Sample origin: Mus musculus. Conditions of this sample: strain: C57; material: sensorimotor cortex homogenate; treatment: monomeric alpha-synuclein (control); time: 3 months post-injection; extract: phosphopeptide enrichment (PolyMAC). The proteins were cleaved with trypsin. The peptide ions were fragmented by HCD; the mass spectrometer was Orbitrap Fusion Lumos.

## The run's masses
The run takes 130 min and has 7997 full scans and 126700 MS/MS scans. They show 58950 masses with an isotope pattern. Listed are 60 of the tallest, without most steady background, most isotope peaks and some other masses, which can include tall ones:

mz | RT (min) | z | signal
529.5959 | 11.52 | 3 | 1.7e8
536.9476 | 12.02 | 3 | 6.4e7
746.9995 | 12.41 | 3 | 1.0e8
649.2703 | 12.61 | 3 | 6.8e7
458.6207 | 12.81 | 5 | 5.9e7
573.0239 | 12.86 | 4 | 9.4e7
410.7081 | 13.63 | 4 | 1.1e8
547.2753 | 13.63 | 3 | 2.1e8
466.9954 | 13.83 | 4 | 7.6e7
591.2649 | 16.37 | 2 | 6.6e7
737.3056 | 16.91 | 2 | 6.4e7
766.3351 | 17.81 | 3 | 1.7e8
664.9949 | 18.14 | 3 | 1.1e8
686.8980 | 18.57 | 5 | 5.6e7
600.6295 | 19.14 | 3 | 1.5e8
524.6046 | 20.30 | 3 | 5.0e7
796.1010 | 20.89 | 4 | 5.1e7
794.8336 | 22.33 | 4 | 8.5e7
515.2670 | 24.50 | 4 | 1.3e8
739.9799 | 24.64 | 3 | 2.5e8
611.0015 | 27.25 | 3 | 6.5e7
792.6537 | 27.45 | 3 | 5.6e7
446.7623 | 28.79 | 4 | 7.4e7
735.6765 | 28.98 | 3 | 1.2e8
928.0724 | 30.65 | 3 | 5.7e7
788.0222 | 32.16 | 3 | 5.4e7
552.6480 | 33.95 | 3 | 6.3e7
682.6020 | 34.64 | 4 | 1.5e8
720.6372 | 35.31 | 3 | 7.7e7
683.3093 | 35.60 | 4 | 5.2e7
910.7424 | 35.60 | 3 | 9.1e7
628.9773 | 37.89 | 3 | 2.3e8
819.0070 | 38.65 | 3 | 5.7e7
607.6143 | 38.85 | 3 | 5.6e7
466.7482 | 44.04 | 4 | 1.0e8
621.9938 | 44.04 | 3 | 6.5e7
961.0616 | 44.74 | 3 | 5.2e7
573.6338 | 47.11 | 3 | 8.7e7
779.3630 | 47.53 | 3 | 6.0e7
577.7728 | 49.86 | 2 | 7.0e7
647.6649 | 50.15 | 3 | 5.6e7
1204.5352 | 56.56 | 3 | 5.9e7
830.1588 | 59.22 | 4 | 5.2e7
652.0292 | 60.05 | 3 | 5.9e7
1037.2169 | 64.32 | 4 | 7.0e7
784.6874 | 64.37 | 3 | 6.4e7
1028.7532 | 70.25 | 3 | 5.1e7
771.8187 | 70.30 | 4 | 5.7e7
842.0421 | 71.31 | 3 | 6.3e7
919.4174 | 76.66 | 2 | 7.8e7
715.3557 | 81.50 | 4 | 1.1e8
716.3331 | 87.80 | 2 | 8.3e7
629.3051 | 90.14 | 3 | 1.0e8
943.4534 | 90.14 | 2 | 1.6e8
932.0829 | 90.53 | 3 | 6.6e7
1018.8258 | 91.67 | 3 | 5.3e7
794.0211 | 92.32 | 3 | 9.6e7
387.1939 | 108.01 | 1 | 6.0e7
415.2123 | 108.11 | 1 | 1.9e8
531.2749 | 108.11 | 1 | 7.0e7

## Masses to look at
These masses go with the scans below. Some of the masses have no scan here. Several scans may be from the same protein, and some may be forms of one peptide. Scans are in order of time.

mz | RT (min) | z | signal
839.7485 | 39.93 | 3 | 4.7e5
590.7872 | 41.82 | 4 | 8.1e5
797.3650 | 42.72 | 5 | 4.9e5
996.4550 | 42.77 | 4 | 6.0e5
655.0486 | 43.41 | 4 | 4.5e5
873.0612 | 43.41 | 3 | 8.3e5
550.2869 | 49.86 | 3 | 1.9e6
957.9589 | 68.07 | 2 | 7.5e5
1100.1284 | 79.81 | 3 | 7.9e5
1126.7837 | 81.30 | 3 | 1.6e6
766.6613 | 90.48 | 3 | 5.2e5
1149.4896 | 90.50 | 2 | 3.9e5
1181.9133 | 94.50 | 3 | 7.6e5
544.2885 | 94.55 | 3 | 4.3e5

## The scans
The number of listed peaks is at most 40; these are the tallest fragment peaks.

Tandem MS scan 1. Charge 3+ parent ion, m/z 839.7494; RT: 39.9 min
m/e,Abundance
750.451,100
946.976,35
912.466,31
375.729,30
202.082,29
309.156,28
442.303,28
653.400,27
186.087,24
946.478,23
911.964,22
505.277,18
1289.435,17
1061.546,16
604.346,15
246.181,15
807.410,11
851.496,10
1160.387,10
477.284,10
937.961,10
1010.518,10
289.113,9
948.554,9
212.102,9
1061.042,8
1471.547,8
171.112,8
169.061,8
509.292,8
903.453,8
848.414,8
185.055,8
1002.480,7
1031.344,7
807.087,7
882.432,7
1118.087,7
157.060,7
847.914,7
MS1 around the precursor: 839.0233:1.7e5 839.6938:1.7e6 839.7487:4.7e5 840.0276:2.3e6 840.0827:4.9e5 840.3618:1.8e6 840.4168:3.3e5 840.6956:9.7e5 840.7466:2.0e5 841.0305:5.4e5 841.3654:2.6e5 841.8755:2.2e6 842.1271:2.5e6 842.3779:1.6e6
Sequences that fit:
#1 LGGAVEDSSSPPSTLNLS[+79.9663]GAHRKR with an M+1 precursor (confidence 20%)
#2 LGGAVEDSSSPPS[+79.9663]TLNLSGAHRKR with an M+1 precursor (confidence 15%)
#3 LGGAVEDSSSPPST[+79.9663]LNLSGAHRKR with an M+1 precursor (confidence 10%)
#4 LGGAVEDSSS[+79.9663]PPSTLNLSGAHRKR with an M+1 precursor (confidence 5%)
From: Caytaxin (Atcay, Q8BHE3), if the peptide is right
Labelled peaks (top candidate):
171.112 b2
807.410 y14²⁺
937.961 y17²⁺
946.478 y18-H3PO4²⁺
946.976 y18-H3PO4²⁺+i

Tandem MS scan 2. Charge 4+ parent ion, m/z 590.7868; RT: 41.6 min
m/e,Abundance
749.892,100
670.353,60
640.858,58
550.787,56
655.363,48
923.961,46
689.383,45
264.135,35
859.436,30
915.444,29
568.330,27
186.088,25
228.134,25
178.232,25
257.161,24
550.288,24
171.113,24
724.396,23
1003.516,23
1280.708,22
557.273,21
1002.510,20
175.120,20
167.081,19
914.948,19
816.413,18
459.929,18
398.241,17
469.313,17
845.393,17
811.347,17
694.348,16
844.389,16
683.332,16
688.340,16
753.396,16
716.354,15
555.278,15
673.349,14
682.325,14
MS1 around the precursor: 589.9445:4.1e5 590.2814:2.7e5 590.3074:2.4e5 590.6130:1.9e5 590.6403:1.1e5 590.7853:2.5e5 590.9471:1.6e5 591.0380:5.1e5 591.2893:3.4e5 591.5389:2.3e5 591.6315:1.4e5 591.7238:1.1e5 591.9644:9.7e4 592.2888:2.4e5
Sequences that fit:
#1 LGGAVEDSSS[+79.9663]PPSTLNLSGAHRK (confidence 50%)
#2 LGGAVEDS[+79.9663]SSPPSTLNLSGAHRK (confidence 20%)
#3 LGGAVEDSS[+79.9663]SPPSTLNLSGAHRK (confidence 15%)
From: Caytaxin (Atcay, Q8BHE3)
Labelled peaks (top candidate):
171.113 b2
186.088 internal GGA
228.134 b3
398.241 b5
459.929 y13³⁺
568.330 y5
640.858 y12²⁺
655.363 y6
689.383 y13²⁺
1280.708 y12

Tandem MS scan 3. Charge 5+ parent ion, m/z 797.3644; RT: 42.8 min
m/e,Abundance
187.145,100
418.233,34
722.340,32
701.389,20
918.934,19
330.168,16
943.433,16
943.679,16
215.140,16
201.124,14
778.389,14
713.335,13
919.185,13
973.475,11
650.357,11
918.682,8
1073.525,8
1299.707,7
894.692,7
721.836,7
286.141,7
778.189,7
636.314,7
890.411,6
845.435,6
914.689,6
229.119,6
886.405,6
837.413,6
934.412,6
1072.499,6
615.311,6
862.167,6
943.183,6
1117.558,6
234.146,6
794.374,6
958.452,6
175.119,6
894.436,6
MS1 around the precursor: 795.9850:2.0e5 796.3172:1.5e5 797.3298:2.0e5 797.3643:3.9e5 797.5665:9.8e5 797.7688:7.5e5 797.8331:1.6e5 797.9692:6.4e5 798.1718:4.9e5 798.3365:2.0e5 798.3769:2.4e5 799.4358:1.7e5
Sequences that fit:
#1 TIDLGAAAHYTGDKAS[+79.9663]PDQNASTHT[+79.9663]PQSSAKPSVPSSK (confidence 15%)
#2 TIDLGAAAHYTGDKAS[+79.9663]PDQNAS[+79.9663]THTPQSSAKPSVPSSK (confidence 10%)
#3 TIDLGAAAHYTGDKASPDQNAS[+79.9663]THT[+79.9663]PQSSAKPSVPSSK (confidence 5%)
#4 TIDLGAAAHYTGDKAS[+79.9663]PDQNAST[+79.9663]HTPQSSAKPSVPSSK (confidence 5%)
From: Clathrin interactor 1 (Clint1, Q99KN9), if the peptide is right
Labelled peaks (top candidate):
187.145 a2
201.124 internal ID-CO
215.140 b2
229.119 internal ID
234.146 y2
286.141 internal DLG
330.168 b3
418.233 y4
650.357 y13²⁺
701.389 y7
894.436 y17-H2O²⁺
1299.707 y13

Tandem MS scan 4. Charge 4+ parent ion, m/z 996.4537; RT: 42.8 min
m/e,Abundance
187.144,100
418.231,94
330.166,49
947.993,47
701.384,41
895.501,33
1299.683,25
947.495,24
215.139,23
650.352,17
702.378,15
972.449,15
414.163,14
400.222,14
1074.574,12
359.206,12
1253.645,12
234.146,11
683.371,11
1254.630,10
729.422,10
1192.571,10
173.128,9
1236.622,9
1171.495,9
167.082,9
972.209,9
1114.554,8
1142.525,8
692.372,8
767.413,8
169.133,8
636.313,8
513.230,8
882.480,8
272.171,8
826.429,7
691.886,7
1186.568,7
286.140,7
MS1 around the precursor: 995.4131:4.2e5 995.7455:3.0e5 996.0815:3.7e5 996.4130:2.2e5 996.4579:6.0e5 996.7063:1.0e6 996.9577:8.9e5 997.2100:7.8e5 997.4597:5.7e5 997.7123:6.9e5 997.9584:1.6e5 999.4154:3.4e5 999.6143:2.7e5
Sequences that fit:
#1 TIDLGAAAHYTGDKAS[+79.9663]PDQNAS[+79.9663]THTPQSSAKPSVPSSK (confidence 20%)
#2 TIDLGAAAHYTGDKAS[+79.9663]PDQNASTHT[+79.9663]PQSSAKPSVPSSK (confidence 20%)
#3 TIDLGAAAHYTGDKAS[+79.9663]PDQNAST[+79.9663]HTPQSSAKPSVPSSK (confidence 10%)
From: Clathrin interactor 1 (Clint1, Q99KN9), if the peptide is right
Labelled peaks (top candidate):
187.144 a2
215.139 b2
234.146 y2
286.140 internal DLG
330.166 b3
400.222 y4-H2O
418.231 y4
650.352 y13²⁺
683.371 y7-H2O
701.384 y7
1074.574 y11
1114.554 b11
1299.683 y13

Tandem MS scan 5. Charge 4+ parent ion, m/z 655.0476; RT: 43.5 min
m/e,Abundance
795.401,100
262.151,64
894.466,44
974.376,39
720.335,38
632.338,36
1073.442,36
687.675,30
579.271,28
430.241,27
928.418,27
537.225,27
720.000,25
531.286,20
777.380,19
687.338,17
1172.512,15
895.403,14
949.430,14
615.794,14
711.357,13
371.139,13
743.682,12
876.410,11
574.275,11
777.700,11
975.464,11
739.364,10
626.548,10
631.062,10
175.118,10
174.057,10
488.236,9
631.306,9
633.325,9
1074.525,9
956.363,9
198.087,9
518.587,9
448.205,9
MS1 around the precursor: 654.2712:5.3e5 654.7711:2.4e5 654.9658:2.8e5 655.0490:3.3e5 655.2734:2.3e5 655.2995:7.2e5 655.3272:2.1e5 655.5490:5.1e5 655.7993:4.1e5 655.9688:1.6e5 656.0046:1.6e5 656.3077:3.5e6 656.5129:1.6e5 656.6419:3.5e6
Sequences that fit:
#1 [+42.0106]-MNTAPSRPS[+79.9663]PTRRDPYSFGDSR (confidence 55%)
#2 [+42.0106]-MNT[+79.9663]APSRPSPTRRDPYSFGDSR (confidence 15%)
#3 [+42.0106]-MNTAPS[+79.9663]RPSPTRRDPYSFGDSR (confidence 15%)
From: Nuclear receptor coactivator 5 (Ncoa5, Q91W39)
Labelled peaks (top candidate):
174.057 b1
175.118 y1
262.151 y2
371.139 b3-H2O
518.587 y13³⁺
720.000 y18³⁺
720.335 y12-NH3²⁺
743.682 y19³⁺
777.380 y13²⁺
928.418 y8

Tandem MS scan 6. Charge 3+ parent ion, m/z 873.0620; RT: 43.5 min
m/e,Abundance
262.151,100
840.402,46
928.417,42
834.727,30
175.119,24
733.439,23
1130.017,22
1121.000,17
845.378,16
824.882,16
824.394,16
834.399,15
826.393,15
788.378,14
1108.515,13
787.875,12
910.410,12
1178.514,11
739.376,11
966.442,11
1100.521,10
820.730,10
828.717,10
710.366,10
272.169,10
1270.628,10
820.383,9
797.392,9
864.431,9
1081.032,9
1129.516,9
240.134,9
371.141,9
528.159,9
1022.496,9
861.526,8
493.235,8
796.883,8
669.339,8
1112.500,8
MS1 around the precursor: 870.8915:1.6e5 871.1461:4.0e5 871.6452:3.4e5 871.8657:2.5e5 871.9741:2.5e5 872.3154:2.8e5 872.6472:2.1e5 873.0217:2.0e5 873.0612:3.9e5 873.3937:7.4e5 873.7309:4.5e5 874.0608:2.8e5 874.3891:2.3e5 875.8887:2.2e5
Sequences that fit:
#1 [+42.0106]-MNTAPSRPS[+79.9663]PTRRDPYSFGDSR (confidence 60%)
#2 [+42.0106]-MNTAPS[+79.9663]RPSPTRRDPYSFGDSR (confidence 15%)
#3 [+42.0106]-MNT[+79.9663]APSRPSPTRRDPYSFGDSR (confidence 5%)
#4 [+42.0106]-MNTAPSRPSPT[+79.9663]RRDPYSFGDSR (confidence 5%)
From: Nuclear receptor coactivator 5 (Ncoa5, Q91W39)
Labelled peaks (top candidate):
175.119 y1
262.151 y2
371.141 b3-H2O
840.402 precursor-H3PO4³⁺
845.378 b14²⁺
910.410 y8-H2O
928.417 y8
966.442 b9-H3PO4
1121.000 b19²⁺
1129.516 b20-H3PO4²⁺
1130.017 b20-H3PO4²⁺+i
1178.514 b20²⁺

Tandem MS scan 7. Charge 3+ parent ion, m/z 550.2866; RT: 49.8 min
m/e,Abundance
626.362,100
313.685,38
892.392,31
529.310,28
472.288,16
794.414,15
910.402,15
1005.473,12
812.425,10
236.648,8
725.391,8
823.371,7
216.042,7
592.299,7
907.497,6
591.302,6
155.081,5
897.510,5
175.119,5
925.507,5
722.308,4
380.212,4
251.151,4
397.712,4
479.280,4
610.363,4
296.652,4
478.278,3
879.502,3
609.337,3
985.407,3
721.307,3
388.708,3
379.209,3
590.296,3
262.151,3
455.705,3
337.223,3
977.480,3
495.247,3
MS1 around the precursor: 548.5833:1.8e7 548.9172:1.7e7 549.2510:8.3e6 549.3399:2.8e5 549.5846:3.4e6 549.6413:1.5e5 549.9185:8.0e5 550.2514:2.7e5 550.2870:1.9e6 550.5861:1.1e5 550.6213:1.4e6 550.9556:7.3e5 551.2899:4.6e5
Sequences that fit:
#1 LLRSS[+79.9663]ADSLPGPISR (confidence 50%)
#2 LLRS[+79.9663]SADSLPGPISR (confidence 45%)
From: Nuclear receptor coactivator 5 (Ncoa5, Q91W39)
Labelled peaks (top candidate):
155.081 internal PG
175.119 y1
236.648 y4²⁺
262.151 y2
313.685 y6²⁺
455.705 b8²⁺
472.288 y4
529.310 y5
609.337 y6-NH3
610.363 b6-H3PO4
626.362 y6
725.391 b7-H3PO4
812.425 b8-H3PO4
823.371 b7
892.392 b8-H2O
910.402 b8
925.507 b9-H3PO4
1005.473 b9-H2O

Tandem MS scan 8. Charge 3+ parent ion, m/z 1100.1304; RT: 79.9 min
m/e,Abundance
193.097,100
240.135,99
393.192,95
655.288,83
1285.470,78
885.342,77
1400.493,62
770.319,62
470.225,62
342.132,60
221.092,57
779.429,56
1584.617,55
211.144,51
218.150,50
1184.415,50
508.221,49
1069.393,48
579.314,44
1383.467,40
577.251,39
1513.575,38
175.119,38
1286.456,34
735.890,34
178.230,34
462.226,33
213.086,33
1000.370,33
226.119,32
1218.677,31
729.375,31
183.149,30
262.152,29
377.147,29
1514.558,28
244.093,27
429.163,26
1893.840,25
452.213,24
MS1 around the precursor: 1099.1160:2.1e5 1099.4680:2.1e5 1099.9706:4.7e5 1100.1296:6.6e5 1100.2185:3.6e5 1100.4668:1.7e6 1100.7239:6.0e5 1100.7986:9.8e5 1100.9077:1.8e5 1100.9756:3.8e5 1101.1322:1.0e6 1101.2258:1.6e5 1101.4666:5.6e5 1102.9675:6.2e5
Sequences that fit:
#1 GYSSLDQSPDEKPLVALDTDS[+79.9663]DDDFDMSR (confidence 99%)
From: Protein FAM219A (Fam219a, Q9D772)
Labelled peaks:
175.119 y1
183.149 internal PL-CO
193.097 a2
211.144 internal PL
213.086 internal PD
221.092 b2
244.093 internal DQ
262.152 y2
342.132 internal PDE
377.147 b4-H2O
393.192 y3
429.163 internal SPDE
470.225 internal PDEK
508.221 y4
655.288 y5
770.319 y6
885.342 y7
1000.370 y8
1069.393 y9-H3PO4
1184.415 y10-H3PO4
1285.470 y11-H3PO4
1400.493 y12-H3PO4
1513.575 y13-H3PO4
1584.617 y14-H3PO4

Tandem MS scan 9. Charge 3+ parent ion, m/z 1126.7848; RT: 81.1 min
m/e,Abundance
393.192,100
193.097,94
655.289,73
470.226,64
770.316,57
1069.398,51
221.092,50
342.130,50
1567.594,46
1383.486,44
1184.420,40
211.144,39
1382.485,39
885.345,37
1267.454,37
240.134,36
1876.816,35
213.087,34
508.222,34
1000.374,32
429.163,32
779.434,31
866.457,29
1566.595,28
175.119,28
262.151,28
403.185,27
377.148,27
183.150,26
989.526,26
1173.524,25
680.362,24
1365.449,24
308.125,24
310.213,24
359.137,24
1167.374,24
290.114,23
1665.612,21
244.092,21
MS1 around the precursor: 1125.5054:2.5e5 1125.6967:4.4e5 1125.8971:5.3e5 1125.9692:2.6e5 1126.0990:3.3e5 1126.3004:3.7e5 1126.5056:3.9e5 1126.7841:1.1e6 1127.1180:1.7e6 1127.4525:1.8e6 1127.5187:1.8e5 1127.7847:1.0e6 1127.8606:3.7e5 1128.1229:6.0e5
Against scan 8, this peptide measures about 79.96 Da heavier. Shared peaks include that scan's y1, y2, y3, y4, y5, y6, y7 and y8.
Sequences that fit:
#1 GYSSLDQSPDEKPLVALDT[+79.9663]DS[+79.9663]DDDFDMSR (confidence 50%)
#2 GYSSLDQS[+79.9663]PDEKPLVALDTDS[+79.9663]DDDFDMSR (confidence 35%)
From: Protein FAM219A (Fam219a, Q9D772)
Labelled peaks (top candidate):
175.119 y1
183.150 internal PL-CO
193.097 a2
211.144 internal PL
213.087 internal PD
221.092 b2
244.092 internal DQ
262.151 y2
290.114 b3-H2O
308.125 b3
310.213 internal PLV
342.130 internal PDE
377.148 b4-H2O
393.192 y3
403.185 internal SSLD
429.163 internal SPDE
470.226 internal PDEK
508.222 y4
655.289 y5
680.362 internal PDEKPL
770.316 y6
885.345 y7
1000.374 y8
1069.398 y9-H3PO4
1167.374 y9
1184.420 y10-H3PO4
1365.449 y11-H3PO4

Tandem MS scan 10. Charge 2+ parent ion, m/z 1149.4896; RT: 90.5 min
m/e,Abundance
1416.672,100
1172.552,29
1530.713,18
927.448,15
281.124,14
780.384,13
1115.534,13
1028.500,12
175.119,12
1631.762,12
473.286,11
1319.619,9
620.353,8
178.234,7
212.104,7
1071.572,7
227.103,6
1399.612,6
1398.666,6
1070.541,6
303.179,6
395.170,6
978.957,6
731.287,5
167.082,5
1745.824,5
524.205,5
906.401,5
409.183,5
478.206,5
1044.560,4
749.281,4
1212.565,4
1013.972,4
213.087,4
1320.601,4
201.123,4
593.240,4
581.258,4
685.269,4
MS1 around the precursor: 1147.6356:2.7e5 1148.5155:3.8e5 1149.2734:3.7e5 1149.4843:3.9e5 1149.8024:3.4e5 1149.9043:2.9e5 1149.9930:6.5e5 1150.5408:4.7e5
Sequences that fit:
#1 SSS[+79.9663]PNNTNPFGSTFC[+57.0215]FGLQR (confidence 70%)
#2 SS[+79.9663]SPNNTNPFGSTFC[+57.0215]FGLQR (confidence 20%)
#3 S[+79.9663]SSPNNTNPFGSTFC[+57.0215]FGLQR (confidence 5%)
From: Phagosome assembly factor 1 (Phaf1, Q922R1)
Labelled peaks (top candidate):
175.119 y1
212.104 internal PN
303.179 y2
473.286 y4
620.353 y5
780.384 y6
927.448 y7
978.957 y17²⁺
1028.500 y8
1115.534 y9
1172.552 y10
1319.619 y11
1398.666 y12-H2O
1416.672 y12
1530.713 y13
1631.762 y14
1745.824 y15

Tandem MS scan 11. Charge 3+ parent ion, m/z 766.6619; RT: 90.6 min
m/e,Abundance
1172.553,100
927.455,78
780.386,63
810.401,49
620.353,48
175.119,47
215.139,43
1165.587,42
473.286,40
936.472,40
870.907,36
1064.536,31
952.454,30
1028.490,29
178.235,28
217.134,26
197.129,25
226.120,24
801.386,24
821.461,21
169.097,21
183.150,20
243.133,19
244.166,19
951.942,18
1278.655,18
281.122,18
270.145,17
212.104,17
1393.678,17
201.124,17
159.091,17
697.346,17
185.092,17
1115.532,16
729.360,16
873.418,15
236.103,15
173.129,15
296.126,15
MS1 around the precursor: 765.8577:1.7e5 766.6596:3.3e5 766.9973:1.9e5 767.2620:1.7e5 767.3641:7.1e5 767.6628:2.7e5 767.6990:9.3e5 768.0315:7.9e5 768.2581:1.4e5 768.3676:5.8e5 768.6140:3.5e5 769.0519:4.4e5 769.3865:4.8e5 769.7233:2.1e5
Sequences that fit:
#1 SSS[+79.9663]PNNTNPFGSTFC[+57.0215]FGLQR (confidence 45%)
#2 SS[+79.9663]SPNNTNPFGSTFC[+57.0215]FGLQR (confidence 15%)
#3 S[+79.9663]SSPNNTNPFGSTFC[+57.0215]FGLQR (confidence 15%)
#4 SSSPNNT[+79.9663]NPFGSTFC[+57.0215]FGLQR (confidence 15%)
From: Phagosome assembly factor 1 (Phaf1, Q922R1)
Labelled peaks (top candidate):
175.119 y1
473.286 y4
620.353 y5
780.386 y6
873.418 y15²⁺
927.455 y7
1028.490 y8
1115.532 y9
1172.553 y10

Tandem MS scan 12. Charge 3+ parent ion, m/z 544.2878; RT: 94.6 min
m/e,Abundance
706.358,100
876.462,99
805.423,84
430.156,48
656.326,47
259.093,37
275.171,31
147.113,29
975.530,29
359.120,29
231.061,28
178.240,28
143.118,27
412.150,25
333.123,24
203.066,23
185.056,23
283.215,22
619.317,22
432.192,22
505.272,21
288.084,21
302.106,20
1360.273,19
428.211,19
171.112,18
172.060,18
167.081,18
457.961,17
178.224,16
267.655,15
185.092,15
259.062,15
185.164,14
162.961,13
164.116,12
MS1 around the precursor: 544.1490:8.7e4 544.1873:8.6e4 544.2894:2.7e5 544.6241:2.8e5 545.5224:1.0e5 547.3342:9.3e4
Sequences that fit:
#1 DDGAAILVAVSNMVQK (confidence 99%)
From: NADH-ubiquinone oxidoreductase 75 kDa subunit, mitochondrial (Ndufs1, Q91VD9)
Labelled peaks:
143.118 internal VA-CO
147.113 y1
171.112 internal VA
203.066 a2
231.061 b2
275.171 y2
288.084 b3
333.123 internal SNM
359.120 b4
412.150 b5-H2O
430.156 b5
432.192 internal VSNM
656.326 b7
706.358 y6
805.423 y7
876.462 y8
975.530 y9

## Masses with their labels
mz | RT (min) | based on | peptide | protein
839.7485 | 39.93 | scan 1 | LGGAVEDSSSPPSTLNLS[+79.9663]GAHRKR with an M+1 precursor (only a guess) | Atcay, if the peptide is right
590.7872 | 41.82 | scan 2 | LGGAVEDSSS[+79.9663]PPSTLNLSGAHRK (site uncertain) | Atcay
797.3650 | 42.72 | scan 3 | TIDLGAAAHYTGDKAS[+79.9663]PDQNASTHT[+79.9663]PQSSAKPSVPSSK (only a guess) | Clint1, if the peptide is right
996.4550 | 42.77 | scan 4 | TIDLGAAAHYTGDKAS[+79.9663]PDQNAS[+79.9663]THTPQSSAKPSVPSSK (only a guess) | Clint1, if the peptide is right
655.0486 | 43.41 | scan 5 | [+42.0106]-MNTAPSRPS[+79.9663]PTRRDPYSFGDSR (site uncertain) | Ncoa5
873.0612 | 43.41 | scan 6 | [+42.0106]-MNTAPSRPS[+79.9663]PTRRDPYSFGDSR (site uncertain) | Ncoa5
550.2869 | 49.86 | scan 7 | LLRSS[+79.9663]ADSLPGPISR (site uncertain) | Ncoa5
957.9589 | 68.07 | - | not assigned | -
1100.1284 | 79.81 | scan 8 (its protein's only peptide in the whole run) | GYSSLDQSPDEKPLVALDTDS[+79.9663]DDDFDMSR | Fam219a (rests on one peptide)
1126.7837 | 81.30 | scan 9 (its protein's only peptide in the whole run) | GYSSLDQSPDEKPLVALDT[+79.9663]DS[+79.9663]DDDFDMSR (site uncertain) | Fam219a (rests on one peptide)
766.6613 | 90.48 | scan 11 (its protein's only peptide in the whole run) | SSS[+79.9663]PNNTNPFGSTFC[+57.0215]FGLQR (site uncertain) | Phaf1 (rests on one peptide)
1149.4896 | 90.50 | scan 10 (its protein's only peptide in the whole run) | SSS[+79.9663]PNNTNPFGSTFC[+57.0215]FGLQR (site uncertain) | Phaf1 (rests on one peptide)
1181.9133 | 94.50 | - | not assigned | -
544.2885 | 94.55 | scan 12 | DDGAAILVAVSNMVQK | Ndufs1

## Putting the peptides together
- Scans 5, 6 and 7: 2 peptides of Nuclear receptor coactivator 5 (Ncoa5, Q91W39). These scans cover residues 1-22 and 374-388 of its 579 residues.